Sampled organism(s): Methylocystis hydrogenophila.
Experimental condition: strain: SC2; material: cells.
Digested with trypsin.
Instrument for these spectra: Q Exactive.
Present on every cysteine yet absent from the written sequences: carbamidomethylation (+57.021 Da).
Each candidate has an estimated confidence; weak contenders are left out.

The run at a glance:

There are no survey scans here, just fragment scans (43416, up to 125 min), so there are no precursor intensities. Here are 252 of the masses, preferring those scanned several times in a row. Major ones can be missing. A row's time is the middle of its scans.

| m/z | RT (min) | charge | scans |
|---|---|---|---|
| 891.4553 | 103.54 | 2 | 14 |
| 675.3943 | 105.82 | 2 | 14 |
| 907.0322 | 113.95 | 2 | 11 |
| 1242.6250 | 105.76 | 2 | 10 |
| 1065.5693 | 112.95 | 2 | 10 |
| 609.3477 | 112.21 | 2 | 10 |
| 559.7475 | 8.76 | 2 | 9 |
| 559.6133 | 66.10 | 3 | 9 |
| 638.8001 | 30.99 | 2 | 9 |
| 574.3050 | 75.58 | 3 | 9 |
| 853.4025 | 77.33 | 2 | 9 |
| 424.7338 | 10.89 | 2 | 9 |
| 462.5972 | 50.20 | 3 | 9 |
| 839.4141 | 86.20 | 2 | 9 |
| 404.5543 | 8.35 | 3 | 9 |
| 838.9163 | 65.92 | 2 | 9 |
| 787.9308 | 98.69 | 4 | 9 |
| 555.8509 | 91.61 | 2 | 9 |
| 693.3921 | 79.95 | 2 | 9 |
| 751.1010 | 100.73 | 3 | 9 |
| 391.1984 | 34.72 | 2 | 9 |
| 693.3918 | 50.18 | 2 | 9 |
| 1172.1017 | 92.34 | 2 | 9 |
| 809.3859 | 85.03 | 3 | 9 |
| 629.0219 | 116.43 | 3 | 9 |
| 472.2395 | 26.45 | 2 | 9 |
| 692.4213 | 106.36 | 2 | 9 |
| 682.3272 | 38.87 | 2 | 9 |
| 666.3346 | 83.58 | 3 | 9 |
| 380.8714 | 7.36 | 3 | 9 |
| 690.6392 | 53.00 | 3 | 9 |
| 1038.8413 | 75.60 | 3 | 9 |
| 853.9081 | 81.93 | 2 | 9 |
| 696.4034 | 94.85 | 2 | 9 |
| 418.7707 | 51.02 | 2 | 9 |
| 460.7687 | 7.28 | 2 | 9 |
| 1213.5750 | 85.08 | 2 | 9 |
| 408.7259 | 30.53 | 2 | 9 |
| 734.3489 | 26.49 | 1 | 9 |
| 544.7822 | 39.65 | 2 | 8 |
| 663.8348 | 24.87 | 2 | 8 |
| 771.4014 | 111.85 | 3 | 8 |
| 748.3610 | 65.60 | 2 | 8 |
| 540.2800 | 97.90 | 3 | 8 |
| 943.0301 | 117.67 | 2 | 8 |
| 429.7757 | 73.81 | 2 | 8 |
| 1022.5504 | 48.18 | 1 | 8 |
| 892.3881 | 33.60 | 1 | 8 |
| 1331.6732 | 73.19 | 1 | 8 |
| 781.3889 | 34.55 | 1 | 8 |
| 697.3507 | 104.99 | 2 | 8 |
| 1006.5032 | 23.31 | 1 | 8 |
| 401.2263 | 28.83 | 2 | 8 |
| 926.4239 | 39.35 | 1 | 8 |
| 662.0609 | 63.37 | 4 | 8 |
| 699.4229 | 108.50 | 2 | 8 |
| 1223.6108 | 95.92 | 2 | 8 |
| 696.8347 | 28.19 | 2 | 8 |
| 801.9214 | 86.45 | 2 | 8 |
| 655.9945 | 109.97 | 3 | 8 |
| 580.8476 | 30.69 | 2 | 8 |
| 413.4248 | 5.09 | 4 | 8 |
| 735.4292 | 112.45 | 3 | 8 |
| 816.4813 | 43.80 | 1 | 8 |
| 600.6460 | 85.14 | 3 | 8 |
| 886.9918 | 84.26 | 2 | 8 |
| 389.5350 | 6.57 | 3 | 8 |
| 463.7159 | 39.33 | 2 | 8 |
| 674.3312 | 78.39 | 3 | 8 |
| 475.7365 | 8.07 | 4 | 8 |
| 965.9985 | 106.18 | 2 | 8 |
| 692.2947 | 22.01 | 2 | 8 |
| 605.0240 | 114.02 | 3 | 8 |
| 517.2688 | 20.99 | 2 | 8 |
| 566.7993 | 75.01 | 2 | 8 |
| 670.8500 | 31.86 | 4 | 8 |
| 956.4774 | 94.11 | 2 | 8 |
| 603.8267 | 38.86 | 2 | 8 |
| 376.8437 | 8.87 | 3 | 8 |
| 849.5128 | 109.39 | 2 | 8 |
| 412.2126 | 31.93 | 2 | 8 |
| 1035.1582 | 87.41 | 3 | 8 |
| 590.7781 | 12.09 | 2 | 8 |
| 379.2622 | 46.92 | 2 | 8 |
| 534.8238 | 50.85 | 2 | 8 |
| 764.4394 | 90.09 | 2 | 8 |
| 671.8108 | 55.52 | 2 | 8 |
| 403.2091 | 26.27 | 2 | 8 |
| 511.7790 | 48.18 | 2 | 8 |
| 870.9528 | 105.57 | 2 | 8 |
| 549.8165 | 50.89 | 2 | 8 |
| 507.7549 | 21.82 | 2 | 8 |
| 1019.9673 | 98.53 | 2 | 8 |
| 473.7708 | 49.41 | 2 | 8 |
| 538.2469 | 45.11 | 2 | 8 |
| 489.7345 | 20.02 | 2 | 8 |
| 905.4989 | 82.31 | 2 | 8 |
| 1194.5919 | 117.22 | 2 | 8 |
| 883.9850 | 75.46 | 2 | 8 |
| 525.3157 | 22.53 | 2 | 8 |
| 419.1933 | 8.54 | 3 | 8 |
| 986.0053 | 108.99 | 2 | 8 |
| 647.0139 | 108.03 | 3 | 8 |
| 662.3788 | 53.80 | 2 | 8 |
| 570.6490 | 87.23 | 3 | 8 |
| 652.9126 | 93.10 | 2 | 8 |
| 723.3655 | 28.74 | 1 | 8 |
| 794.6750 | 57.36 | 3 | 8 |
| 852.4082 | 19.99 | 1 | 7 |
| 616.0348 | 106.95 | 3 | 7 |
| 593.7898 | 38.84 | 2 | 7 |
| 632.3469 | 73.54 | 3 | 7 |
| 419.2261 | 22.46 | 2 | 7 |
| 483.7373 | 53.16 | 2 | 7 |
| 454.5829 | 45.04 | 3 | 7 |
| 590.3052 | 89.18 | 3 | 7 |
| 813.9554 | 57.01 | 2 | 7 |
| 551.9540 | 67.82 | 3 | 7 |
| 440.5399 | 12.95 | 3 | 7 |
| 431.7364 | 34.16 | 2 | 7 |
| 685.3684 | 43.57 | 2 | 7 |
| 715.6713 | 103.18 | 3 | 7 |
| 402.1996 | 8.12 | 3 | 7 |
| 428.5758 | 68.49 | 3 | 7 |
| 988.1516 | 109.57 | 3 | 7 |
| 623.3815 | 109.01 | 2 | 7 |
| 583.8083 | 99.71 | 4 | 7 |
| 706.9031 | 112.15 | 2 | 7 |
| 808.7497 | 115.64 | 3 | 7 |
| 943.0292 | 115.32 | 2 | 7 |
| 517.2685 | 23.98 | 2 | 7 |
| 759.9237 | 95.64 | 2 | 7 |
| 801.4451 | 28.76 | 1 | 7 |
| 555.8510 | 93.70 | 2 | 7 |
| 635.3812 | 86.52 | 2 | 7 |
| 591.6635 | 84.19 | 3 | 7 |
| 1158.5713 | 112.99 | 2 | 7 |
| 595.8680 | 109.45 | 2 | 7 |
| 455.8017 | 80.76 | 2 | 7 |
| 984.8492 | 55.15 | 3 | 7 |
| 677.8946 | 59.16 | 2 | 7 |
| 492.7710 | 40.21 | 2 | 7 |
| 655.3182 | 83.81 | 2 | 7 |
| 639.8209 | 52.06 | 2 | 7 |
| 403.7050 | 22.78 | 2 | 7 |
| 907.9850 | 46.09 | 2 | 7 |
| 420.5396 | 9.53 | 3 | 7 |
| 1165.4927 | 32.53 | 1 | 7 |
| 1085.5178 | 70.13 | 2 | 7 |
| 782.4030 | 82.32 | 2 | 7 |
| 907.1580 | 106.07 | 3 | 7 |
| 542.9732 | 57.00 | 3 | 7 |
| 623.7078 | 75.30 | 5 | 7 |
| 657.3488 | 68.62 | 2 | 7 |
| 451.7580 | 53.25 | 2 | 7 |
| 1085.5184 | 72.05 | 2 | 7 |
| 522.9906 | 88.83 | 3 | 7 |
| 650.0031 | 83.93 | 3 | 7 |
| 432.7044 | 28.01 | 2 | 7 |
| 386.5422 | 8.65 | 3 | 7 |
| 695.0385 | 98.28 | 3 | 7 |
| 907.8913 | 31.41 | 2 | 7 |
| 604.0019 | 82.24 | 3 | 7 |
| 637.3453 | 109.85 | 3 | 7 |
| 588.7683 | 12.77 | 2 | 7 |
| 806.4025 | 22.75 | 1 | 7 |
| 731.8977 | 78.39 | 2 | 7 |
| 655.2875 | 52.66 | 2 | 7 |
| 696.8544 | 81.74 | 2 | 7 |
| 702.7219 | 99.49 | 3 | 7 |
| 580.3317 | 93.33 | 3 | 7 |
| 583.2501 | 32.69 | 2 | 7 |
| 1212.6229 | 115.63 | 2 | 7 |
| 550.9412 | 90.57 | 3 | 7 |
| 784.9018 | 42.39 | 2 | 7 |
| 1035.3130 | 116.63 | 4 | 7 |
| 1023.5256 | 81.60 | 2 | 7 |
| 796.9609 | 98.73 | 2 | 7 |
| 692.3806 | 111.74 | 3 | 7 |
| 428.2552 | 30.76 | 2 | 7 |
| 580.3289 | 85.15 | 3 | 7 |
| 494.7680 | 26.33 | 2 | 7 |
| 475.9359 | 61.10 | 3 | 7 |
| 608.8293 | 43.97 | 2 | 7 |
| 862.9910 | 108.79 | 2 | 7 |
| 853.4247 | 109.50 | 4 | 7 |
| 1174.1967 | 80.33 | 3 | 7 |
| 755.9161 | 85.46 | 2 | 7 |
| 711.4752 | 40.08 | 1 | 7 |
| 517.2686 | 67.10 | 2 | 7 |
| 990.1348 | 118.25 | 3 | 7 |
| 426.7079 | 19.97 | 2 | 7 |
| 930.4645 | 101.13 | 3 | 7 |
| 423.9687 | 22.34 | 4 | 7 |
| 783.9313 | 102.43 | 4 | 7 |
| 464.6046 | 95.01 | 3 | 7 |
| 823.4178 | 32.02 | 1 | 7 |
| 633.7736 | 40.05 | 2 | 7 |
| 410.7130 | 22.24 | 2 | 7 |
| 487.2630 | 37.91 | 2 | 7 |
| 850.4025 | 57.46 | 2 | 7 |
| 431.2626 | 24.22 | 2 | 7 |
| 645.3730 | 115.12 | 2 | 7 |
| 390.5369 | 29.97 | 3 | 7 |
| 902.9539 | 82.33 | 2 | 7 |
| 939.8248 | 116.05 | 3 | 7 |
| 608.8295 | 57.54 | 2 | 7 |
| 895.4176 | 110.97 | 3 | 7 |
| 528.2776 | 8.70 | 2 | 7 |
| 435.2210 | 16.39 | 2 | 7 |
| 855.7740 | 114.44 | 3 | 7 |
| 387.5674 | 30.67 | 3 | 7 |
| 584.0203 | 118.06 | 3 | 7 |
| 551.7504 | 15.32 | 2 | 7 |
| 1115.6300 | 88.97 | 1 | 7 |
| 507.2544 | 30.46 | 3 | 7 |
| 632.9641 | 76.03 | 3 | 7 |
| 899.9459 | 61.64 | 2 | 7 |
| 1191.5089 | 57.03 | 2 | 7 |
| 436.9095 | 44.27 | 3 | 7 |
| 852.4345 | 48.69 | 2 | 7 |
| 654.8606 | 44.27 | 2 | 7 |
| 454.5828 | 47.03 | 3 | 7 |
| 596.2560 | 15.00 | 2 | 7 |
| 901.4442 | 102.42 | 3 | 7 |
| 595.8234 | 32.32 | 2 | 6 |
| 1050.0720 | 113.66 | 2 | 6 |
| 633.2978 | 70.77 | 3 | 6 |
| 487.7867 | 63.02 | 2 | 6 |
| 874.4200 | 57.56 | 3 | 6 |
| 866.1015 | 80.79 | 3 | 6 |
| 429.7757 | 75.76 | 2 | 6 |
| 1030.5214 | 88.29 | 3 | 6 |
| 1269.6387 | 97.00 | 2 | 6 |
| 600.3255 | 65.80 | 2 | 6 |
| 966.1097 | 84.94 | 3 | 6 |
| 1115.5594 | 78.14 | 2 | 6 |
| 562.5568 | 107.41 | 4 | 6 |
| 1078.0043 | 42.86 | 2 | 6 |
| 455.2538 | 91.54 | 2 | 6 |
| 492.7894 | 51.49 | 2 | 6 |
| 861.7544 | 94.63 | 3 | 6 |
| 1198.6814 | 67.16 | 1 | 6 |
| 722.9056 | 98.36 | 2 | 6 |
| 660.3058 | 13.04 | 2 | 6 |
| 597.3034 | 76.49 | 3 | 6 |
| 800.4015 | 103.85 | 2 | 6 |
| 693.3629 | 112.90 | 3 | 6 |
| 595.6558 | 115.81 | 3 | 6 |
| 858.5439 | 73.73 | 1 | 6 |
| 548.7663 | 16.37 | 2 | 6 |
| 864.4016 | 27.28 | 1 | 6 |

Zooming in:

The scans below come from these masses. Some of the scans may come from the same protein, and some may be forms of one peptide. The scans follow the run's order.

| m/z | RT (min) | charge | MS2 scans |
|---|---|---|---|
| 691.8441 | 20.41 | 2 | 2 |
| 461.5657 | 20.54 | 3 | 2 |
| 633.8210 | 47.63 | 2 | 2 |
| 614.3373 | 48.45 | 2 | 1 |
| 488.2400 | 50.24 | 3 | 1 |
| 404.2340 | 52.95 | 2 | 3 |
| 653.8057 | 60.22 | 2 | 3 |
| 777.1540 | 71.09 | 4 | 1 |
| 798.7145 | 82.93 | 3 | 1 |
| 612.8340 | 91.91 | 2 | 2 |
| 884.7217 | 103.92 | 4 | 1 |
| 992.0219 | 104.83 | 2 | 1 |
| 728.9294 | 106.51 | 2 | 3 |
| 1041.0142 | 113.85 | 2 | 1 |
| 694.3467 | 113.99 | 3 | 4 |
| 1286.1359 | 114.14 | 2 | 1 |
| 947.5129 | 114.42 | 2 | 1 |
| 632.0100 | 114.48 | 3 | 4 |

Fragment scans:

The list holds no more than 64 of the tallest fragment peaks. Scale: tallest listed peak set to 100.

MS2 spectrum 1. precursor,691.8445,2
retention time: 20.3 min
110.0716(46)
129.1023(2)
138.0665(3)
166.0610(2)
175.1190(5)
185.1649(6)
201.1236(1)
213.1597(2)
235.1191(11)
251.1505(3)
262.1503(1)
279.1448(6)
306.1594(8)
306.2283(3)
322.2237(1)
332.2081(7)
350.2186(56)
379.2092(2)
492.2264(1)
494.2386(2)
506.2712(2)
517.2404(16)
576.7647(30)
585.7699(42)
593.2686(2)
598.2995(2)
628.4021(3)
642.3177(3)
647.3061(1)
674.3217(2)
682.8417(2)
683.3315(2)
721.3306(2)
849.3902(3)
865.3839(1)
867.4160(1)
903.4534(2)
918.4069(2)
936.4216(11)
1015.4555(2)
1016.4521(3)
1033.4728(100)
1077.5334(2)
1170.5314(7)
Fragment ions: y1 +R = 175.1190, y2 +M = 306.1594, y4 +GE = 492.2264, y5 +T = 593.2686, y6 +Q = 721.3306, y7 +Q = 849.3902, y8 +S = 936.4216, y9 +P = 1033.4728, y9^2 = 517.2404, y10 +H = 1170.5314, y10^2 = 585.7699, y11^2 +I = 642.3177, b2 +VI = 213.1597, b3 +H = 350.2186, b10 = 1077.5334, y8-18 = 918.4069, y9-18 = 1015.4555, y9-17 = 1016.4521, y10-18^2 = 576.7647, b3-18 = 332.2081, a2 = 185.1649, a3 = 322.2237, p-18^2 = 682.8417, p-17^2 = 683.3315, int(HP) = 235.1191, int(IH) = 251.1505, imm. H = 110.0716
Matches: {"VIHPSQQTGEMR": "99%"}

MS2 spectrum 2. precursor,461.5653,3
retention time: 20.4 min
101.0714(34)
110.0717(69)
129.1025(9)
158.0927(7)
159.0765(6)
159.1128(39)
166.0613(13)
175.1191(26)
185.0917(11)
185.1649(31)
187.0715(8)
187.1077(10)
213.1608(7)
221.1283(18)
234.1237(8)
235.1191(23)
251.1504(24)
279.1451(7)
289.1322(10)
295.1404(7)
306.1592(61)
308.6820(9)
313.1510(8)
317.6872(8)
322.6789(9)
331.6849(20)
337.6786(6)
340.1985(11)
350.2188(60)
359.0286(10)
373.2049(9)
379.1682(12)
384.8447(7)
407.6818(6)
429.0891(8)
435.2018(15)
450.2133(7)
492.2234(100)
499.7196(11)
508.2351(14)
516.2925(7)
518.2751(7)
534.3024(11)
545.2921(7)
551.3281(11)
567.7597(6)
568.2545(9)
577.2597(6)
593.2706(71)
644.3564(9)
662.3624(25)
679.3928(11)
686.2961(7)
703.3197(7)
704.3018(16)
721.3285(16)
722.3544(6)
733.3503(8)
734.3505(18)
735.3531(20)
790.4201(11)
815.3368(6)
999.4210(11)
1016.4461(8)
The same neutral mass as scan 1, in a different charge state and at about the same time. Recurring here: that scan's b2, b3, y1, y2, y4, y5 and y6.
Fragment ions: y1 +R = 175.1191, y2 +M = 306.1592, y3 +E = 435.2018, y4 +G = 492.2234, y5 +T = 593.2706, y6 +Q = 721.3285, b2 +VI = 213.1608, b3 +H = 350.2188, b5 +PS = 534.3024, b6 +Q = 662.3624, b6^2 = 331.6849, b7 +Q = 790.4201, y1-17 = 158.0927, y2-17 = 289.1322, y6-18 = 703.3197, y6-17 = 704.3018, y9-17 = 1016.4461, y9-18^2 = 508.2351, y10-17^2 = 577.2597, b5-18 = 516.2925, b6-18 = 644.3564, b6-18^2 = 322.6789, a2 = 185.1649, int(TG) = 159.0765, int(PS) = 185.0917, int(GE) = 187.0715, int(HP) = 235.1191, int(IH) = 251.1504, int(PSQ-18) = 295.1404, int(PSQ) = 313.1510, imm. Q = 101.0714, imm. H = 110.0717
Matches: {"VIHPSQQTGEMR": "99%"}

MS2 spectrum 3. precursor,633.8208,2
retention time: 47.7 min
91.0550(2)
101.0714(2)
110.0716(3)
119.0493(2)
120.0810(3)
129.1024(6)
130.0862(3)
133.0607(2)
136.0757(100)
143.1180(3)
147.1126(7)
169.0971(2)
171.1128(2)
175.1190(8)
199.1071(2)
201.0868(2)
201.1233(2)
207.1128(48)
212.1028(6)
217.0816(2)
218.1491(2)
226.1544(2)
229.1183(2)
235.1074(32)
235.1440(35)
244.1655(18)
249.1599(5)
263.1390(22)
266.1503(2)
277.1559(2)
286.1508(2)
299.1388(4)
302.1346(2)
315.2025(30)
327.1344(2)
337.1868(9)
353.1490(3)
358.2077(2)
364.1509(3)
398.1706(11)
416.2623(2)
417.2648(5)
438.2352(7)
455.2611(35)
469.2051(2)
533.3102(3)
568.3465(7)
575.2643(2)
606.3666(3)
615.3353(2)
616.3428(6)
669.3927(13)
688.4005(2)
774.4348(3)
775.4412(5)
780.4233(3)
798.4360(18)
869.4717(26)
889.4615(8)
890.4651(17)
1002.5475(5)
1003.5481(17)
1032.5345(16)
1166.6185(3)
Fragment ions: y1 +K = 147.1126, y2 +P = 244.1655, y3 +N = 358.2077, y4 +P = 455.2611, y5 +L = 568.3465, y6 +T = 669.3927, y7 +E = 798.4360, y8 +A = 869.4717, y9 +Y = 1032.5345, b2 +AY = 235.1074, b3 +Y = 398.1706, b4 +A = 469.2051, y1-18 = 129.1024, y1-17 = 130.0862, y2-18 = 226.1544, y4-17 = 438.2352, y7-18 = 780.4233, a2 = 207.1128, int(AE) = 201.0868, int(PN) = 212.1028, int(YY-28) = 299.1388, int(AET) = 302.1346, int(YY) = 327.1344, int(YAE) = 364.1509, imm. Y = 136.0757
Matches: {"AYYAETLPNPK": "99%"}

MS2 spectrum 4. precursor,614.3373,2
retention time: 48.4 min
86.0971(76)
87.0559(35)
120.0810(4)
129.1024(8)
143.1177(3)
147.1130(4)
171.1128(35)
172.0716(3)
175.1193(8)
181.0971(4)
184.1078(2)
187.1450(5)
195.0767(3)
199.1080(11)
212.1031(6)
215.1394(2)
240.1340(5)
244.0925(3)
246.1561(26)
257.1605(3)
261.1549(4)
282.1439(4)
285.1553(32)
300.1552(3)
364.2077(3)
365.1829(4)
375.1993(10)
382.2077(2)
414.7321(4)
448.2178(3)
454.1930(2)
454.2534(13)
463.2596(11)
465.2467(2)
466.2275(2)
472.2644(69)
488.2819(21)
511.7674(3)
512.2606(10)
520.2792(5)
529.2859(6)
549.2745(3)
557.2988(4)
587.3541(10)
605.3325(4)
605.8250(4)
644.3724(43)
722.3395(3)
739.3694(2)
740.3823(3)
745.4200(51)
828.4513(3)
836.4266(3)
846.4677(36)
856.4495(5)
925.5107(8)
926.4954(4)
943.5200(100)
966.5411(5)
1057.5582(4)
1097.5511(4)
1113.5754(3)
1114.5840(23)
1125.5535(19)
Fragment ions: y1 +R = 175.1193, y2 +A = 246.1561, y3 +E = 375.1993, y4 +L = 488.2819, y5 +V = 587.3541, y6 +G = 644.3724, y7 +T = 745.4200, y8 +T = 846.4677, y9 +P = 943.5200, y9^2 = 472.2644, y10 +N = 1057.5582, y10^2 = 529.2859, y11 +G = 1114.5840, b2 +IG = 171.1128, b3 +N = 285.1553, b4 +P = 382.2077, y7-18^2 = 364.2077, y8-18 = 828.4513, y8-18^2 = 414.7321, y9-18 = 925.5107, y9-17 = 926.4954, y9-18^2 = 463.2596, y10-18^2 = 520.2792, y11-17 = 1097.5511, b4-17 = 365.1829, b5-18 = 465.2467, b5-17 = 466.2275, a2 = 143.1177, a3 = 257.1605, p-18^2 = 605.3325, p-17^2 = 605.8250, int(GN) = 172.0716, int(PT-18) = 181.0971, int(NP-28) = 184.1078, int(PT) = 199.1080, int(NP) = 212.1031, int(PTT-18) = 282.1439, int(PTT) = 300.1552, imm. L/I = 86.0971, imm. N = 87.0559
Matches: {"IGNPTTGVLEAR": "99%"}

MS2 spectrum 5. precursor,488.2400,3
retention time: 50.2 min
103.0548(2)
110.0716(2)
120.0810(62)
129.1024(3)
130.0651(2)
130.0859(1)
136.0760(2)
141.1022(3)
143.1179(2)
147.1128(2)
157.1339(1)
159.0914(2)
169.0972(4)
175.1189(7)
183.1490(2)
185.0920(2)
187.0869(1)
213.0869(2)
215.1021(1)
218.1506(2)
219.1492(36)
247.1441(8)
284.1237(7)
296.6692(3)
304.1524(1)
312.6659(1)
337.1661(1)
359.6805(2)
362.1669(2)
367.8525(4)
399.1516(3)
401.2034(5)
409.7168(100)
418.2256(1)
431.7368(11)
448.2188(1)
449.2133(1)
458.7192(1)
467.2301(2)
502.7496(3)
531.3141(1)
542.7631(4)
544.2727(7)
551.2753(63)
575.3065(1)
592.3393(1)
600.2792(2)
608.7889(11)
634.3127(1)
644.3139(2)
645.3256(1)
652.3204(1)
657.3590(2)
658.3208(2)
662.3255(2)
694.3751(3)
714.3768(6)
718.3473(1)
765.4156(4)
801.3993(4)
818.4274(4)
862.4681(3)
Fragment ions: y1 +R = 175.1189, y4^2 +NFR = 296.6692, y6 +PE = 818.4274, y6^2 = 409.7168, y7^2 +D = 467.2301, y8^2 +A = 502.7496, y9^2 +P = 551.2753, y9^3 = 367.8525, y10^2 +D = 608.7889, y11^2 +V = 658.3208, b2 +FV = 247.1441, b3 +D = 362.1669, y4-17 = 575.3065, y6-17 = 801.3993, y6-17^2 = 401.2034, y7-17^2 = 458.7192, y9-17^2 = 542.7631, y10-17^2 = 600.2792, a2 = 219.1492, int(PA-28) = 141.1022, int(PA) = 169.0972, int(DP-28) = 185.0920, int(DP) = 213.0869, int(VD) = 215.1021, int(DPA) = 284.1237, int(DPAD) = 399.1516, int(PENFR) = 644.3139, imm. F = 120.0810
Matches: {"FVDPADPENFRR": "99%"}
Probable co-eluting peptide: QIHSWVGLGPNEK/3 at m/z 488.92, with y1 = 147.1128, y5 = 544.2727, b5 = 652.3204, y6 = 657.3590, y7 = 714.3768

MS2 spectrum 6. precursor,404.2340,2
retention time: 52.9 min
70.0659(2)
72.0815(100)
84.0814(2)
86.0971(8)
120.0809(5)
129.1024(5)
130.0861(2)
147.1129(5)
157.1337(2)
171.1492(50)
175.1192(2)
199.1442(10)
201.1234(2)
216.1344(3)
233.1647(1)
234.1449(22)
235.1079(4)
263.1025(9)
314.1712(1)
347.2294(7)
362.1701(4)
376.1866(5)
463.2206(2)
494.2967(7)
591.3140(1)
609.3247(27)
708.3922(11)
Fragment ions: y1 +K = 147.1129, y2 +S = 234.1449, y3 +L = 347.2294, y4 +F = 494.2967, y5 +D = 609.3247, y6 +V = 708.3922, b2 +VV = 199.1442, b3 +D = 314.1712, y1-18 = 129.1024, y1-17 = 130.0861, y2-18 = 216.1344, y5-18 = 591.3140, a2 = 171.1492, int(LS) = 201.1234, int(DF-28) = 235.1079, int(DF) = 263.1025, int(VDF) = 362.1701, int(DFL) = 376.1866, int(DFLS) = 463.2206, imm. V = 72.0815, imm. K-17 = 84.0814, imm. L/I = 86.0971, imm. F = 120.0809
Matches: {"VVDFLSK": "99%"}

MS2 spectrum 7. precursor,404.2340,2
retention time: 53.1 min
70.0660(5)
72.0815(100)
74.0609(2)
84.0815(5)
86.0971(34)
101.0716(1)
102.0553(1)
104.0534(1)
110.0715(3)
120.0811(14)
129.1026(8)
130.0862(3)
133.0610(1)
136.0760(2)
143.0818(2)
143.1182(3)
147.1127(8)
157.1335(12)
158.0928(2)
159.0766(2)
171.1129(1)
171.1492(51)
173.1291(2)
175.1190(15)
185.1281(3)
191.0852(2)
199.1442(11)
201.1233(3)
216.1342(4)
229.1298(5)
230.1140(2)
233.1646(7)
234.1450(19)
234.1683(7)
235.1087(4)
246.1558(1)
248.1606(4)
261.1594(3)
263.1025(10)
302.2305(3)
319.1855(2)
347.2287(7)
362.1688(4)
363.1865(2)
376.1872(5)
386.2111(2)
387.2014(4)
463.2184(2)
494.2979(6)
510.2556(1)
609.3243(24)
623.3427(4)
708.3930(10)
The same precursor as scan 6 and at about the same time. Recurring here: that scan's b2, y1, y2, y3, y4, y5 and y6.
Fragment ions: y1 +K = 147.1127, y2 +S = 234.1450, y3 +L = 347.2287, y4 +F = 494.2979, y5 +D = 609.3243, y6 +V = 708.3930, b2 +VV = 199.1442, y1-18 = 129.1026, y1-17 = 130.0862, y2-18 = 216.1342, a2 = 171.1492, int(LS-28) = 173.1291, int(LS) = 201.1233, int(FL-28) = 233.1646, int(DF-28) = 235.1087, int(FL) = 261.1594, int(DF) = 263.1025, int(VDF) = 362.1688, int(DFL) = 376.1872, int(DFLS) = 463.2184, imm. V = 72.0815, imm. K-17 = 84.0815, imm. L/I = 86.0971, imm. F = 120.0811
Matches: {"VVDFLSK": "99%"}

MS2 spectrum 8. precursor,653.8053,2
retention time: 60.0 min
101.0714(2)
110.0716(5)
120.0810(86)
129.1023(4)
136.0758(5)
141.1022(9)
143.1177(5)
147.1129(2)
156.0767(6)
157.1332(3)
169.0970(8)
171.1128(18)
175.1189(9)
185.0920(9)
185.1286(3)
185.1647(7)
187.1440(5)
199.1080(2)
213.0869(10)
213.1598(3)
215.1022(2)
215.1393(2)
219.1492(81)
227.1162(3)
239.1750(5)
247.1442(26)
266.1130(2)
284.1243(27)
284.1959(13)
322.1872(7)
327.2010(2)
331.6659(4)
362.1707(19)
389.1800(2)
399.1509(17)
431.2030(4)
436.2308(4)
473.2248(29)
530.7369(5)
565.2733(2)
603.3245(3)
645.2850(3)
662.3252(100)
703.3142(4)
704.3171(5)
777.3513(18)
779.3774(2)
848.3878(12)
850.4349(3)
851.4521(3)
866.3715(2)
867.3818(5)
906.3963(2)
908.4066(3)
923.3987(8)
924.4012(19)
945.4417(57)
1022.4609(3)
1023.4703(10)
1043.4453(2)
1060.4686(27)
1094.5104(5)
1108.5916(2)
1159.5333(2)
Against scan 5, this peptide measures about 156.10 Da lighter. Shared peaks include that scan's b2, b3 and y1. Shifted by that mass, divided by the ion's charge: scan 5's y6 to 662.3252 (y5 here), y6^2 to 331.6659 (y5^2 here), y7^2 to 389.1800 (y6^2 here), y9^2 to 473.2248 (y8^2 here), y10^2 to 530.7369 (y9^2 here).
Fragment ions: y1 +R = 175.1189, y2 +F = 322.1872, y3 +N = 436.2308, y4 +E = 565.2733, y5 +P = 662.3252, y5^2 = 331.6659, y6 +D = 777.3513, y6^2 = 389.1800, y7 +A = 848.3878, y8 +P = 945.4417, y8^2 = 473.2248, y9 +D = 1060.4686, y9^2 = 530.7369, y10 +V = 1159.5333, b2 +FV = 247.1442, b3 +D = 362.1707, b6 +PAD = 645.2850, y9-17 = 1043.4453, a2 = 219.1492, int(PA-28) = 141.1022, int(PA) = 169.0970, int(DP-28) = 185.0920, int(DP) = 213.0869, int(VD) = 215.1022, int(DPA) = 284.1243, int(DPAD) = 399.1509, imm. F = 120.0810
Matches: {"FVDPADPENFR": "99%"}

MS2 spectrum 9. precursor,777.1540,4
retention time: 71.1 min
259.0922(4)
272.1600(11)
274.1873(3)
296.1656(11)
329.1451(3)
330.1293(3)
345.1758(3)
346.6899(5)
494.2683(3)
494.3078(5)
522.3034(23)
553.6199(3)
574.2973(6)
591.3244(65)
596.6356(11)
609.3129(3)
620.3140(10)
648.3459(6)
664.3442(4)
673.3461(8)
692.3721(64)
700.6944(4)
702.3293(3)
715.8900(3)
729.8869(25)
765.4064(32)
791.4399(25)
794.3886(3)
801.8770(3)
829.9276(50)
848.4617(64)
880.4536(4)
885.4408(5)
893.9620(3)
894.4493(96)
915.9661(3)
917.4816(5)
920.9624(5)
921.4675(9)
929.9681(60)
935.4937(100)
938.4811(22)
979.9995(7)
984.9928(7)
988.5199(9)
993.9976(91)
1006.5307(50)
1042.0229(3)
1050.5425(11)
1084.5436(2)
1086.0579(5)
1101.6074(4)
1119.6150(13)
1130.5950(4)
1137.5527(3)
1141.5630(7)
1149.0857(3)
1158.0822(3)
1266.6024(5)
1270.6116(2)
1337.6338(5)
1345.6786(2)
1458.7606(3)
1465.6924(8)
Fragment ions: y2 +VR = 274.1873, y4 +GY = 494.2683, y5 +P = 591.3244, y5^2 = 296.1656, y6 +T = 692.3721, y6^2 = 346.6899, y8 +GV = 848.4617, y9 +S = 935.4937, y10 +A = 1006.5307, y11 +L = 1119.6150, b3 +SLA = 272.1600, b5 +IH = 522.3034, b8 +PAT = 791.4399, b11 +TTH = 1130.5950, b12^2 +S = 609.3129, b13 +Q = 1345.6786, b13^2 = 673.3461, b14 +L = 1458.7606, b14^2 = 729.8869, b15^2 +A = 765.4064, b16^2 +E = 829.9276, b16^3 = 553.6199, b17^2 +E = 894.4493, b17^3 = 596.6356, b18^2 +A = 929.9681, b18^3 = 620.3140, b19^2 +Q = 993.9976, b20^2 +L = 1050.5425, b20^3 = 700.6944, b21^2 +A = 1086.0579, b23^2 +SG = 1158.0822, y5-17 = 574.2973, y9-18 = 917.4816, y11-18 = 1101.6074, y19-17^2 = 979.9995, b13-18^2 = 664.3442, b17-18^2 = 885.4408, b18-18^2 = 920.9624, b19-18^2 = 984.9928, b20-17^2 = 1042.0229, b23-18^2 = 1149.0857, a5 = 494.3078, int(EE) = 259.0922, int(EAQ) = 329.1451, int(AEE) = 330.1293, int(SGVT) = 345.1758, b18-18^2 iso1 = 921.4675
Matches: {"SLAIHPATTTHSQLAEEAQLASGVTPGYVR": "99%"}

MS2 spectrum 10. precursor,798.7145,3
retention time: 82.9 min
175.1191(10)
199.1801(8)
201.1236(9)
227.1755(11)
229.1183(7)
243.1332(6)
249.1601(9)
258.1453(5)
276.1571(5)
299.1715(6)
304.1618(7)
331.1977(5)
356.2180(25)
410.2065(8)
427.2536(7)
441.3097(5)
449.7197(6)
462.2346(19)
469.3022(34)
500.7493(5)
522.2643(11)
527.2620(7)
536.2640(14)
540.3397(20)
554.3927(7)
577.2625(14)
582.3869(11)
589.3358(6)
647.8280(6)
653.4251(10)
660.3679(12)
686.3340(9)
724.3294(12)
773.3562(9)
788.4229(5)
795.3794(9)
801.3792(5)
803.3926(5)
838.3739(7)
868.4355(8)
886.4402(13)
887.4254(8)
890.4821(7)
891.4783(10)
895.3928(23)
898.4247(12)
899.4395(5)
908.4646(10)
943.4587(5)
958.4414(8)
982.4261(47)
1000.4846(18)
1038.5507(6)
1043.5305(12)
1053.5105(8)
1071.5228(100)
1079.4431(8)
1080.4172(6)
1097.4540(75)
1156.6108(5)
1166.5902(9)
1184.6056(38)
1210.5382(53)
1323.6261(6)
Fragment ions: y2 +EK = 276.1571, y3 +W = 462.2346, y4 +D = 577.2625, y5 +F = 724.3294, y6 +N = 838.3739, y7 +G = 895.3928, y8 +S = 982.4261, y9 +D = 1097.4540, y10 +I = 1210.5382, y11 +I = 1323.6261, b8 = 773.3562, b9 +I = 886.4402, b10 +G = 943.4587, b11 +G = 1000.4846, b11^2 = 500.7493, b12 +A = 1071.5228, b12^2 = 536.2640, b13 +I = 1184.6056, y2-18 = 258.1453, y9-18 = 1079.4431, y9-17 = 1080.4172, b9-18 = 868.4355, b12-18 = 1053.5105, b12-18^2 = 527.2620, b13-18 = 1166.5902, b20-17^2 = 958.4414, a2 = 249.1601, a12 = 1043.5305, a13 = 1156.6108, int(II-28) = 199.1801, int(SI) = 201.1236, int(II) = 227.1755, int(ID) = 229.1183, int(IGGA) = 299.1715
Matches: {"YLGGHGTSIGGAIIDSGNFDWEK": "99%"}

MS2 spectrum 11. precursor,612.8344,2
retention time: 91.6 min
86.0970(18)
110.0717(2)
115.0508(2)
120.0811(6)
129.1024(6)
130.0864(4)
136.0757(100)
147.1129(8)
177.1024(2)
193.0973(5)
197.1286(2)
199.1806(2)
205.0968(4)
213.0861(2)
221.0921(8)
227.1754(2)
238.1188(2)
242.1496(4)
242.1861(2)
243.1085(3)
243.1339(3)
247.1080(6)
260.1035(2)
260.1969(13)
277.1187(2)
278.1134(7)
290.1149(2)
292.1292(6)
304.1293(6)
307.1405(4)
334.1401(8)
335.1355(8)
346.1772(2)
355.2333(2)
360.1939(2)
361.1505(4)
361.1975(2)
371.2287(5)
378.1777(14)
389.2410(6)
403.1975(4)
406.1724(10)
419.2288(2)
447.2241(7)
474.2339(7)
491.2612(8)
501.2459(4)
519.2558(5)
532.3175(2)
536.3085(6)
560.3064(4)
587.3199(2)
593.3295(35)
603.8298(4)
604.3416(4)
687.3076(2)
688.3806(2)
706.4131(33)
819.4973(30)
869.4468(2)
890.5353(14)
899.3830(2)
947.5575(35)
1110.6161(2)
Fragment ions: y1 +K = 147.1129, y2 +L = 260.1969, y3 +E = 389.2410, y4 +F = 536.3085, y5 +G = 593.3295, y6 +L = 706.4131, y7 +L = 819.4973, y8 +A = 890.5353, y9 +G = 947.5575, y10 +Y = 1110.6161, b2 +GG = 115.0508, b3 +Y = 278.1134, b4 +G = 335.1355, b5 +A = 406.1724, b6 +L = 519.2558, y1-18 = 129.1024, y1-17 = 130.0864, y2-18 = 242.1861, y3-18 = 371.2287, b3-18 = 260.1035, b6-18 = 501.2459, a4 = 307.1405, a5 = 378.1777, a6 = 491.2612, p-18^2 = 603.8298, int(GF-28) = 177.1024, int(GY-28) = 193.0973, int(LL-28) = 199.1806, int(GF) = 205.0968, int(GY) = 221.0921, int(LL) = 227.1754, int(GAL) = 242.1496, int(EL) = 243.1339, int(FE) = 277.1187, int(YGA) = 292.1292, int(GFE) = 334.1401, int(GALL) = 355.2333, int(LGFE) = 447.2241, imm. L/I = 86.0970, imm. F = 120.0811, imm. Y = 136.0757
Matches: {"GGYGALLGFELK": "60%", "GGYGALIGFELK": "35%"}
Mass alone cannot separate the I and L versions.

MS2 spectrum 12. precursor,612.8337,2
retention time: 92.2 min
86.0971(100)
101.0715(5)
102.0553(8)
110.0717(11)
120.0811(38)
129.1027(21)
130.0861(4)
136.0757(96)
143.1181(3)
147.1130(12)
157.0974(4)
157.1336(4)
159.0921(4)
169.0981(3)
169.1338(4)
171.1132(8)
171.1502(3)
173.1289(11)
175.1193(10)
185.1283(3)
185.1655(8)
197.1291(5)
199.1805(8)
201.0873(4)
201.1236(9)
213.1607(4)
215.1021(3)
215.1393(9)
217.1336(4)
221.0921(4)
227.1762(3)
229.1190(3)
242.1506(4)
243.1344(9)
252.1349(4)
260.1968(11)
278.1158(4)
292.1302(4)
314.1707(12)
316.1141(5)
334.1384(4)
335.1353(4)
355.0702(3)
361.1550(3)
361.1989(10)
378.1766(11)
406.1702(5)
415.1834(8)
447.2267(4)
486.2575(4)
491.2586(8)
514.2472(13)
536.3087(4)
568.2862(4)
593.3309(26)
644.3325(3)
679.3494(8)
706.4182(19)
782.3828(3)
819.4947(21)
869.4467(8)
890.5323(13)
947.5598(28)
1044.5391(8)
Fragment ions: y1 +K = 147.1130, y2 +L = 260.1968, y4 +FE = 536.3087, y5 +G = 593.3309, y6 +L = 706.4182, y7 +L = 819.4947, y8 +A = 890.5323, y9 +G = 947.5598, b3 +GGY = 278.1158, b4 +G = 335.1353, b5 +A = 406.1702, y1-18 = 129.1027, y1-17 = 130.0861, a5 = 378.1766, int(LG-28) = 143.1181, int(AL-28) = 157.1336, int(LG) = 171.1132, int(AL) = 185.1283, int(LL-28) = 199.1805, int(EL-28) = 215.1393, int(GY) = 221.0921, int(LL) = 227.1762, int(GAL) = 242.1506, int(EL) = 243.1344, int(YGA) = 292.1302, int(GFE) = 334.1384, int(LGFE) = 447.2267, imm. L/I = 86.0971, imm. E = 102.0553, imm. F = 120.0811, imm. Y = 136.0757
Matches: {"GGYGALLGFELK": "60%", "GGYGALIGFELK": "35%"}
Mass alone cannot separate the I and L versions.

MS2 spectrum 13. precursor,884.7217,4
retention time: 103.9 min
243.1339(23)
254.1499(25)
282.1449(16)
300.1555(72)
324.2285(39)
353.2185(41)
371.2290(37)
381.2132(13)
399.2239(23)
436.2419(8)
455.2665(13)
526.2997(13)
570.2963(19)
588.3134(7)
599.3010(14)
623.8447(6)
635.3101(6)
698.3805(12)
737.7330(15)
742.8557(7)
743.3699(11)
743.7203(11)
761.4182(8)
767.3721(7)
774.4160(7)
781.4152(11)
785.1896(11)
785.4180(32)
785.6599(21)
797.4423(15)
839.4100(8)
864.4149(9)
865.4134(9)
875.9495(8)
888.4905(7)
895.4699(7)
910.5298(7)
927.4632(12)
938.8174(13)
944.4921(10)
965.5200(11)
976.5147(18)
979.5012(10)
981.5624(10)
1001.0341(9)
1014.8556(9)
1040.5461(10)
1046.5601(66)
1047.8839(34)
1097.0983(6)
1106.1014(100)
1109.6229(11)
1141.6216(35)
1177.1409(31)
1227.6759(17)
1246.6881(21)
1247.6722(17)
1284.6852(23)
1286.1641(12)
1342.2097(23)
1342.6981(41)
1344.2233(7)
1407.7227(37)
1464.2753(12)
Fragment ions: y4 = 436.2419, y5 +Y = 599.3010, y6 +V = 698.3805, y7 +V = 797.4423, y8 +I = 910.5298, y9 +A = 981.5624, y11 +GA = 1109.6229, y12 +H = 1246.6881, y12^2 = 623.8447, y17^2 = 944.4921, y18^2 +L = 1001.0341, y20^2 +PI = 1106.1014, y20^3 = 737.7330, y21^2 +A = 1141.6216, y21^3 = 761.4182, y22^2 +A = 1177.1409, y23^2 +T = 1227.6759, y24^2 +N = 1284.6852, y25^2 +D = 1342.2097, y26^2 +M = 1407.7227, y26^3 = 938.8174, y27^2 +I = 1464.2753, y27^3 = 976.5147, y29^3 +PL = 1046.5601, b2 +EL = 243.1339, b3 +G = 300.1555, b4 +V = 399.2239, y20-18^2 = 1097.0983, b3-18 = 282.1449, b4-18 = 381.2132, a4 = 371.2290, int(GVP) = 254.1499, int(PLI) = 324.2285, int(AAPI) = 353.2185, int(PLIM) = 455.2665, int(PLIMD) = 570.2963
Matches: {"ELGVPLIMDNTAAPILCRPIDHGAAIVVYSTTK": "99%"}

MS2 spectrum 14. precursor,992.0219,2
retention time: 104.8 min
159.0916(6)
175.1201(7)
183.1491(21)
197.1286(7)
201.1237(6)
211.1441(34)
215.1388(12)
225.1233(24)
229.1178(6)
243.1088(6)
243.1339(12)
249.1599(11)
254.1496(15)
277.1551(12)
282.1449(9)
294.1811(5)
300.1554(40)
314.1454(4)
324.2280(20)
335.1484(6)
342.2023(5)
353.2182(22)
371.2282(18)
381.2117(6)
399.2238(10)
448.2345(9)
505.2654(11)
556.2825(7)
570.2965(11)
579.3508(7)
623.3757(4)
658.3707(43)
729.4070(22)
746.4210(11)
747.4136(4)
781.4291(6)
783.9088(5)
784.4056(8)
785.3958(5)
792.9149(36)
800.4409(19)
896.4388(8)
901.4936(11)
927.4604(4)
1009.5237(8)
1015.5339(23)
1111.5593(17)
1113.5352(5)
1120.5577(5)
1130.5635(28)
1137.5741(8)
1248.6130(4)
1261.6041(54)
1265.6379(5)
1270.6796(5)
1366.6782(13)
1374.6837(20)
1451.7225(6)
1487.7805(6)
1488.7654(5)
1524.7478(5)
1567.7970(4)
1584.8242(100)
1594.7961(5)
Compared with scan 13, the neutral mass is about 1552.83 Da lighter. Shared peaks include scan 13's b2, b3 and b4.
Fragment ions: y1 +R = 175.1201, y2 +C = 335.1484, y3 +L = 448.2345, y5 +PI = 658.3707, y6 +A = 729.4070, y7 +A = 800.4409, y8 +T = 901.4936, y9 +N = 1015.5339, y10 +D = 1130.5635, y11 +M = 1261.6041, y12 +I = 1374.6837, y13 +L = 1487.7805, y14 +P = 1584.8242, y14^2 = 792.9149, b2 +EL = 243.1339, b3 +G = 300.1554, b4 +V = 399.2238, y10-17 = 1113.5352, y14-17 = 1567.7970, y14-18^2 = 783.9088, y14-17^2 = 784.4056, b2-18 = 225.1233, b3-18 = 282.1449, b4-18 = 381.2117, a2 = 215.1388, a4 = 371.2282, int(PL-28) = 183.1491, int(VP) = 197.1286, int(PL) = 211.1441, int(GVP) = 254.1496, int(PLI) = 324.2280, int(AAPI) = 353.2182, int(PLIMD) = 570.2965
Matches: {"ELGVPLIMDNTAAPILCR": "99%"}

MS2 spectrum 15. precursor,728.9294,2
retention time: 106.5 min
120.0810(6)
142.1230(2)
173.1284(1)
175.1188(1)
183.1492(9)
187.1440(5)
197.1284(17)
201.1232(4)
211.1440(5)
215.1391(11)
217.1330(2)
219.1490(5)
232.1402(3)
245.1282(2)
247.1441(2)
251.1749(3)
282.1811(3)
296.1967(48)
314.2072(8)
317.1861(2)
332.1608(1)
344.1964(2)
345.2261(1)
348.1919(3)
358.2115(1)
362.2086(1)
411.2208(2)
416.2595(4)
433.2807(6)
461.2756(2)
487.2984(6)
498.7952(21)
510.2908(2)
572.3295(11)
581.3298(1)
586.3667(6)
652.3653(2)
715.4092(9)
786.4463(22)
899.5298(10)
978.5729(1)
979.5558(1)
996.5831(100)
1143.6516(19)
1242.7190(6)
Fragment ions: y1 +R = 175.1188, y2 +G = 232.1402, y3 +I = 345.2261, y4 +A = 416.2595, y5 +A = 487.2984, y6 +V = 586.3667, y7 +E = 715.4092, y7^2 = 358.2115, y8 +A = 786.4463, y9 +I = 899.5298, y10 +P = 996.5831, y10^2 = 498.7952, y11 +F = 1143.6516, y11^2 = 572.3295, y12 +V = 1242.7190, b2 +LT = 215.1391, b3 +V = 314.2072, b4 +F = 461.2756, y10-18 = 978.5729, y10-17 = 979.5558, b2-18 = 197.1284, b3-18 = 296.1967, a2 = 187.1440, a4 = 433.2807, int(TV-28) = 173.1284, int(PI-28) = 183.1492, int(TV) = 201.1232, int(PI) = 211.1440, int(FP-28) = 217.1330, int(VF-28) = 219.1490, int(FP) = 245.1282, int(VF) = 247.1441, int(PIA) = 282.1811, int(VFP) = 344.1964, int(TVF) = 348.1919, int(PIAE) = 411.2208, int(PIAEV) = 510.2908, int(PIAEVA) = 581.3298, imm. F = 120.0810
Matches: {"LTVFPIAEVAAIGR": "99%"}

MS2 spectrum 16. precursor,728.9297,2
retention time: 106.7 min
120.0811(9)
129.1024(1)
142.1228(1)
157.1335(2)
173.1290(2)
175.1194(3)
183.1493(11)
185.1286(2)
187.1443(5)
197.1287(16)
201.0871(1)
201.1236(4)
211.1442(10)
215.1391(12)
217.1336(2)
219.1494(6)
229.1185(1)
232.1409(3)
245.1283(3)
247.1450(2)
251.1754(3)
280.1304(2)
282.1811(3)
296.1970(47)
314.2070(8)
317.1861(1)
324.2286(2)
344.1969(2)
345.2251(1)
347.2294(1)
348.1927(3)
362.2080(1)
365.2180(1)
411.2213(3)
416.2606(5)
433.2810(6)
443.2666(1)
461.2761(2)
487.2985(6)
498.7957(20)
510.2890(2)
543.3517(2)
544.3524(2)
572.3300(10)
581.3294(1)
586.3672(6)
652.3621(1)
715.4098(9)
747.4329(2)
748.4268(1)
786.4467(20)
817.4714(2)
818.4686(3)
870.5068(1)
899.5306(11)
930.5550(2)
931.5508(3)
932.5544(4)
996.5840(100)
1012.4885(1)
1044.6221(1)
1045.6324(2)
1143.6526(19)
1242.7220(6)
The same precursor as scan 15 and at about the same time. Shared peaks include that scan's y7, y8, y9, y10, y10^2, y11, y11^2 and y12.
Fragment ions: y1 +R = 175.1194, y2 +G = 232.1409, y3 +I = 345.2251, y4 +A = 416.2606, y5 +A = 487.2985, y6 +V = 586.3672, y7 +E = 715.4098, y8 +A = 786.4467, y9 +I = 899.5306, y10 +P = 996.5840, y10^2 = 498.7957, y11 +F = 1143.6526, y11^2 = 572.3300, y12 +V = 1242.7220, b2 +LT = 215.1391, b3 +V = 314.2070, b4 +F = 461.2761, b2-18 = 197.1287, b3-18 = 296.1970, b4-18 = 443.2666, a2 = 187.1443, a4 = 433.2810, int(IA-28) = 157.1335, int(TV-28) = 173.1290, int(PI-28) = 183.1493, int(IA) = 185.1286, int(AE) = 201.0871, int(TV) = 201.1236, int(PI) = 211.1442, int(FP-28) = 217.1336, int(VF-28) = 219.1494, int(EV) = 229.1185, int(FP) = 245.1283, int(VF) = 247.1450, int(PIA) = 282.1811, int(VFP) = 344.1969, int(TVF) = 348.1927, int(PIAE) = 411.2213, int(PIAEV) = 510.2890, int(PIAEVA) = 581.3294, imm. F = 120.0811
Matches: {"LTVFPIAEVAAIGR": "99%"}

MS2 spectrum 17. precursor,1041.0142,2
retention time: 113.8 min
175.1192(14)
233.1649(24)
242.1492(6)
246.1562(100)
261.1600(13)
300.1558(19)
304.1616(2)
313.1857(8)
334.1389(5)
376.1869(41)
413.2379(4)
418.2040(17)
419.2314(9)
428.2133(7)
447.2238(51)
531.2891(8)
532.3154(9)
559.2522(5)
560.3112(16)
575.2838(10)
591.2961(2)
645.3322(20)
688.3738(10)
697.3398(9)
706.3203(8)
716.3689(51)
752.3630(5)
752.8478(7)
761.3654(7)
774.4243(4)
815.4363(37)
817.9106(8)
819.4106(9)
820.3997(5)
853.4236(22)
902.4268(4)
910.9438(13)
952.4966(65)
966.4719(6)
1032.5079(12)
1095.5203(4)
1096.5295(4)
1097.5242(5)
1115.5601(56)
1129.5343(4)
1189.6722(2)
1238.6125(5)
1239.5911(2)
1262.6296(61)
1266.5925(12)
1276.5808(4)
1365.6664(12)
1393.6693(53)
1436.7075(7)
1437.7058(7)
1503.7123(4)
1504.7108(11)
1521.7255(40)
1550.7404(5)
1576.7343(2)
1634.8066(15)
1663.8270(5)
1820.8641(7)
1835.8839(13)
Fragment ions: y1 +R = 175.1192, y2 +A = 246.1562, y4 +GD = 418.2040, y5 +I = 531.2891, y6 +N = 645.3322, y7 +A = 716.3689, y8 +V = 815.4363, y9 +H = 952.4966, y10 +Y = 1115.5601, y11 +F = 1262.6296, y12 +M = 1393.6693, y12^2 = 697.3398, y13 +Q = 1521.7255, y13^2 = 761.3654, y14 +L = 1634.8066, y14^2 = 817.9106, y15^2 +A = 853.4236, y16 +D = 1820.8641, y16^2 = 910.9438, b2 +FI = 261.1600, b3 +D = 376.1869, b4 +A = 447.2238, b5 +L = 560.3112, b6 +Q = 688.3738, b7 +M = 819.4106, b8 +F = 966.4719, b9 +Y = 1129.5343, b10 +H = 1266.5925, b11 +V = 1365.6664, b12 +A = 1436.7075, b13 +N = 1550.7404, b14 +I = 1663.8270, b16 +GD = 1835.8839, y13-18 = 1503.7123, y13-17 = 1504.7108, y13-18^2 = 752.3630, y13-17^2 = 752.8478, y16-17^2 = 902.4268, a2 = 233.1649, a4 = 419.2314, a5 = 532.3154, p-17^2 = 1032.5079, int(LQ) = 242.1492, int(IDA) = 300.1558, int(ALQ) = 313.1857, int(IDAL) = 413.2379, int(DALQ) = 428.2133, b12 iso1 = 1437.7058
Matches: {"FIDALQMFYHVANIGDAR": "99%"}

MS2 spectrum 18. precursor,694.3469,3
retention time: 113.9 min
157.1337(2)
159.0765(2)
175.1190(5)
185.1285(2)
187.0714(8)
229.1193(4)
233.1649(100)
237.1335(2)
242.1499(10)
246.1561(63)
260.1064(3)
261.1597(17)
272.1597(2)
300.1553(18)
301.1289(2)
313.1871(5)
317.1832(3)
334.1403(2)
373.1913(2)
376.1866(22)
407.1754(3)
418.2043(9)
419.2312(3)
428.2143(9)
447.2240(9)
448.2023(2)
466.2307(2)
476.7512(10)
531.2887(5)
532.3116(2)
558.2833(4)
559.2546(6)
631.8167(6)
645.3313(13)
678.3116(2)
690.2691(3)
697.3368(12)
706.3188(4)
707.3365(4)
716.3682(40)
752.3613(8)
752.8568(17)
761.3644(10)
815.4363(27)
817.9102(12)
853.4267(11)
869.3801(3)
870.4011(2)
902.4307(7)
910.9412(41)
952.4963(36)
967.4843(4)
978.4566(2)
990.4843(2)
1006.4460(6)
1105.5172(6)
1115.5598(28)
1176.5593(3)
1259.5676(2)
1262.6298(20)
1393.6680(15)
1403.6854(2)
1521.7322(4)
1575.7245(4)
Same neutral mass as scan 17, at another charge and at about the same time. Shared peaks include scan 17's y11, y12, y12^2, y13, y13^2, y14^2, y15^2 and y16^2.
Fragment ions: y1 +R = 175.1190, y2 +A = 246.1561, y4 +GD = 418.2043, y5 +I = 531.2887, y6 +N = 645.3313, y7 +A = 716.3682, y8 +V = 815.4363, y9 +H = 952.4963, y9^2 = 476.7512, y10 +Y = 1115.5598, y10^2 = 558.2833, y11 +F = 1262.6298, y11^2 = 631.8167, y12 +M = 1393.6680, y12^2 = 697.3368, y13 +Q = 1521.7322, y13^2 = 761.3644, y14^2 +L = 817.9102, y15^2 +A = 853.4267, y16^2 +D = 910.9412, y17^2 +I = 967.4843, b2 +FI = 261.1597, b3 +D = 376.1866, b4 +A = 447.2240, y13-18^2 = 752.3613, y13-17^2 = 752.8568, y16-17^2 = 902.4307, a2 = 233.1649, a4 = 419.2312, int(AL-28) = 157.1337, int(DA-28) = 159.0765, int(AL) = 185.1285, int(DA) = 187.0714, int(ID) = 229.1193, int(HV) = 237.1335, int(LQ) = 242.1499, int(QM) = 260.1064, int(IDA) = 300.1553, int(YH) = 301.1289, int(ALQ) = 313.1871, int(LQM) = 373.1913, int(QMF) = 407.1754, int(DALQ) = 428.2143
Matches: {"FIDALQMFYHVANIGDAR": "99%"}

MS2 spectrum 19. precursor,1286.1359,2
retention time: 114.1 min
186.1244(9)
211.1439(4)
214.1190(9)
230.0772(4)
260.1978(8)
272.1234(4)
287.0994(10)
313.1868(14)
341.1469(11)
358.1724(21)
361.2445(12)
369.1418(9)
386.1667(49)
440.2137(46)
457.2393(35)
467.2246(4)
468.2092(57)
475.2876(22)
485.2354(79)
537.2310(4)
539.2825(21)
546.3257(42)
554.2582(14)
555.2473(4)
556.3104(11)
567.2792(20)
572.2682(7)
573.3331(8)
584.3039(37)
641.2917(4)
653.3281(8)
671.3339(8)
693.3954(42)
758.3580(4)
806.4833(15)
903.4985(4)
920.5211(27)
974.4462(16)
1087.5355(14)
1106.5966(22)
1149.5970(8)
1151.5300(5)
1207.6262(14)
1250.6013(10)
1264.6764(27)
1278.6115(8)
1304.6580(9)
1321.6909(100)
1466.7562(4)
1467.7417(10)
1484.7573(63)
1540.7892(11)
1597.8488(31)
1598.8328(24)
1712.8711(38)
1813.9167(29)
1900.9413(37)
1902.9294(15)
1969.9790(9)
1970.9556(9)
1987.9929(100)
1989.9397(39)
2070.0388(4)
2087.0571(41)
Fragment ions: y2 +LK = 260.1978, y3 +T = 361.2445, y4 +N = 475.2876, y5 +A = 546.3257, y6 +F = 693.3954, y7 +L = 806.4833, y8 +N = 920.5211, y9 +W = 1106.5966, y10 +T = 1207.6262, y11 +G = 1264.6764, y12 +G = 1321.6909, y13 +Y = 1484.7573, y14 +L = 1597.8488, y15 +D = 1712.8711, y16 +T = 1813.9167, y17 +S = 1900.9413, y18 +S = 1987.9929, y19 +V = 2087.0571, b3 +VGD = 272.1234, b4 +N = 386.1667, b5 +V = 485.2354, b6 +V = 584.3039, b7 +S = 671.3339, b8 +S = 758.3580, b10 +TD = 974.4462, b11 +L = 1087.5355, b12 +Y = 1250.6013, y8-17 = 903.4985, y12-17 = 1304.6580, y13-18 = 1466.7562, y13-17 = 1467.7417, y18-18 = 1969.9790, y18-17 = 1970.9556, y19-17 = 2070.0388, b4-17 = 369.1418, b5-18 = 467.2246, b5-17 = 468.2092, b6-17 = 567.2792, b7-18 = 653.3281, a4 = 358.1724, a5 = 457.2393, a6 = 556.3104, int(NV-28) = 186.1244, int(NV) = 214.1190, int(DN) = 230.0772, int(GDN) = 287.0994, int(NVV) = 313.1868
Matches: {"VGDNVVSSTDLYGGTWNLFANTLK": "99%"}

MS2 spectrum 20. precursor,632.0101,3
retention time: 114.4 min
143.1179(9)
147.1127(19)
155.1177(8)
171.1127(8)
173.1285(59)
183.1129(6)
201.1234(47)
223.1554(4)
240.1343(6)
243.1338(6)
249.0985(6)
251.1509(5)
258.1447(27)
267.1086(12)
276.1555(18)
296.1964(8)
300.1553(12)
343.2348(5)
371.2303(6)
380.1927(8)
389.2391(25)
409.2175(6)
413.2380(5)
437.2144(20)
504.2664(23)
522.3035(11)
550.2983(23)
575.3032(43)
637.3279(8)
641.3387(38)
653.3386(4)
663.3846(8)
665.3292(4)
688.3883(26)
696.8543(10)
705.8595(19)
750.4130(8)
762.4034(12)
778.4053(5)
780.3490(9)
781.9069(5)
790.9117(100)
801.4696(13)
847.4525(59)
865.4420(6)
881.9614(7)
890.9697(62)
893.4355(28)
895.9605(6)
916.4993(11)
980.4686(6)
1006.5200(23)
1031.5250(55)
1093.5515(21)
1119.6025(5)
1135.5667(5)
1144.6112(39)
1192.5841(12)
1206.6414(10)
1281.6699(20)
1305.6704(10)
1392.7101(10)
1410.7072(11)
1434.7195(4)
Fragment ions: y1 +K = 147.1127, y2 +E = 276.1555, y3 +L = 389.2391, y4 +D = 504.2664, y5 +A = 575.3032, y6 +I = 688.3883, y7 +I = 801.4696, y8 +D = 916.4993, y9 +D = 1031.5250, y10 +I = 1144.6112, y11 +H = 1281.6699, y11^2 = 641.3387, y12 +E = 1410.7072, y12^2 = 705.8595, y13^2 +I = 762.4034, y14^2 +G = 790.9117, y15^2 +I = 847.4525, y16^2 +S = 890.9697, b2 +LS = 201.1234, b4 +IG = 371.2303, b7 +IEH = 750.4130, b10 +IDD = 1093.5515, b11 +I = 1206.6414, y2-18 = 258.1447, y12-18 = 1392.7101, y12-18^2 = 696.8543, y14-18^2 = 781.9069, y16-18^2 = 881.9614, b2-18 = 183.1129, b3-18 = 296.1964, a2 = 173.1285, a4 = 343.2348, int(IG-28) = 143.1179, int(IG) = 171.1127, int(HI-28) = 223.1554, int(IE) = 243.1338, int(EH-18) = 249.0985, int(HI) = 251.1509, int(EH) = 267.1086, int(GIE) = 300.1553, int(IEH) = 380.1927, int(IGIE) = 413.2380, int(GIEH) = 437.2144
Matches: {"LSIGIEHIDDIIADLEK": "99%"}

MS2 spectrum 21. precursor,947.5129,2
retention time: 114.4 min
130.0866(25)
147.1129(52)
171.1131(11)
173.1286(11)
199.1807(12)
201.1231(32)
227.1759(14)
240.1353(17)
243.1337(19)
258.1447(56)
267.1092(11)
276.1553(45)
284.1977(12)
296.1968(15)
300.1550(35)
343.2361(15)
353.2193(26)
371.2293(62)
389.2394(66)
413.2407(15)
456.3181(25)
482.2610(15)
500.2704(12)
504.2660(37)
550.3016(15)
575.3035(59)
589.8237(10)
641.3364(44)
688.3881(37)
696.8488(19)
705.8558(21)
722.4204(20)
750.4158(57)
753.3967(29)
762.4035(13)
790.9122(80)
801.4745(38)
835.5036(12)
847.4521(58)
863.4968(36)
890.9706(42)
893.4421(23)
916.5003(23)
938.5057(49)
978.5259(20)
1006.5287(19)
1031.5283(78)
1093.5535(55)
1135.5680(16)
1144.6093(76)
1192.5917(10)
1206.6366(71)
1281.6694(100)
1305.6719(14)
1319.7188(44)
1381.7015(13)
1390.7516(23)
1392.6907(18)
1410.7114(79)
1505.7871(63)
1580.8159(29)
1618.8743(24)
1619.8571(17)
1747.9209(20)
Same neutral mass as scan 20, in a different charge state and at about the same time. Shared peaks include scan 20's y11, y11^2, y12, y12^2, y13^2, y14^2, y15^2 and y16^2.
Fragment ions: y1 +K = 147.1129, y2 +E = 276.1553, y3 +L = 389.2394, y4 +D = 504.2660, y5 +A = 575.3035, y6 +I = 688.3881, y7 +I = 801.4745, y8 +D = 916.5003, y9 +D = 1031.5283, y10 +I = 1144.6093, y11 +H = 1281.6694, y11^2 = 641.3364, y12 +E = 1410.7114, y12^2 = 705.8558, y13^2 +I = 762.4035, y14 +G = 1580.8159, y14^2 = 790.9122, y15^2 +I = 847.4521, y16^2 +S = 890.9706, b2 +LS = 201.1231, b4 +IG = 371.2293, b7 +IEH = 750.4158, b8 +I = 863.4968, b9 +D = 978.5259, b10 +D = 1093.5535, b11 +I = 1206.6366, b12 +I = 1319.7188, b13 +A = 1390.7516, b14 +D = 1505.7871, b14^2 = 753.3967, b15 +L = 1618.8743, b16 +E = 1747.9209, y1-17 = 130.0866, y2-18 = 258.1447, y12-18 = 1392.6907, y12-18^2 = 696.8488, b3-18 = 296.1968, b4-18 = 353.2193, a2 = 173.1286, a4 = 343.2361, a7 = 722.4204, a8 = 835.5036, p-18^2 = 938.5057, int(IG) = 171.1131, int(II-28) = 199.1807, int(II) = 227.1759, int(IE) = 243.1337, int(EH) = 267.1092, int(IGI) = 284.1977, int(GIE) = 300.1550, int(IGIE) = 413.2407
Matches: {"LSIGIEHIDDIIADLEK": "99%"}

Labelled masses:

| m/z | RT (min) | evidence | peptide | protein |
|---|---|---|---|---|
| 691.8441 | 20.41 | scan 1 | VIHPSQQTGEMR | a variant or close relative of Bifunctional O-acetylhomoserine aminocarboxypropyltransferase/cysteine synthase (A0A3G8MCE2) |
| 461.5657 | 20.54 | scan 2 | VIHPSQQTGEMR | a variant or close relative of Bifunctional O-acetylhomoserine aminocarboxypropyltransferase/cysteine synthase (A0A3G8MCE2) |
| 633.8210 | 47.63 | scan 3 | AYYAETLPNPK | Bifunctional O-acetylhomoserine aminocarboxypropyltransferase/cysteine synthase (A0A3G8MCE2) |
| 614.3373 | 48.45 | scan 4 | IGNPTTGVLEAR | Bifunctional O-acetylhomoserine aminocarboxypropyltransferase/cysteine synthase (A0A3G8MCE2) |
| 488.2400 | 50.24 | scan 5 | FVDPADPENFRR | Bifunctional O-acetylhomoserine aminocarboxypropyltransferase/cysteine synthase (A0A3G8MCE2) |
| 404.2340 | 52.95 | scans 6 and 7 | VVDFLSK | Bifunctional O-acetylhomoserine aminocarboxypropyltransferase/cysteine synthase (A0A3G8MCE2) |
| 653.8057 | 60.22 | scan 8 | FVDPADPENFR | Bifunctional O-acetylhomoserine aminocarboxypropyltransferase/cysteine synthase (A0A3G8MCE2) |
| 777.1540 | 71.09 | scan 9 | SLAIHPATTTHSQLAEEAQLASGVTPGYVR | Bifunctional O-acetylhomoserine aminocarboxypropyltransferase/cysteine synthase (A0A3G8MCE2) |
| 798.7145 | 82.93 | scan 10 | YLGGHGTSIGGAIIDSGNFDWEK | Bifunctional O-acetylhomoserine aminocarboxypropyltransferase/cysteine synthase (A0A3G8MCE2) |
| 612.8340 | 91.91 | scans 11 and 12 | GGYGALLGFELK (I or L uncertain) | Bifunctional O-acetylhomoserine aminocarboxypropyltransferase/cysteine synthase (A0A3G8MCE2) |
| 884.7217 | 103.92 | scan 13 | ELGVPLIMDNTAAPILCRPIDHGAAIVVYSTTK | Bifunctional O-acetylhomoserine aminocarboxypropyltransferase/cysteine synthase (A0A3G8MCE2) |
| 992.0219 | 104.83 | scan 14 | ELGVPLIMDNTAAPILCR | Bifunctional O-acetylhomoserine aminocarboxypropyltransferase/cysteine synthase (A0A3G8MCE2) |
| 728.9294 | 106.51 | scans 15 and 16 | LTVFPIAEVAAIGR | Bifunctional O-acetylhomoserine aminocarboxypropyltransferase/cysteine synthase (A0A3G8MCE2) |
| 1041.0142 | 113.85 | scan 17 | FIDALQMFYHVANIGDAR | Bifunctional O-acetylhomoserine aminocarboxypropyltransferase/cysteine synthase (A0A3G8MCE2) |
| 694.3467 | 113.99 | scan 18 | FIDALQMFYHVANIGDAR | Bifunctional O-acetylhomoserine aminocarboxypropyltransferase/cysteine synthase (A0A3G8MCE2) |
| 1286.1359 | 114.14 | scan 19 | VGDNVVSSTDLYGGTWNLFANTLK | Bifunctional O-acetylhomoserine aminocarboxypropyltransferase/cysteine synthase (A0A3G8MCE2) |
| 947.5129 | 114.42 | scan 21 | LSIGIEHIDDIIADLEK | Bifunctional O-acetylhomoserine aminocarboxypropyltransferase/cysteine synthase (A0A3G8MCE2) |
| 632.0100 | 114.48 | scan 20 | LSIGIEHIDDIIADLEK | Bifunctional O-acetylhomoserine aminocarboxypropyltransferase/cysteine synthase (A0A3G8MCE2) |

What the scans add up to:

- Scans 1, 2, 3, 4, 5, 6, 7, 8, 9, 10, 11, 12, 13, 14, 15, 16, 17, 18, 19, 20 and 21: 15 peptides of Bifunctional O-acetylhomoserine aminocarboxypropyltransferase/cysteine synthase (EHO51_02780, A0A3G8MCE2, Methylocystis rosea) or of its close relatives.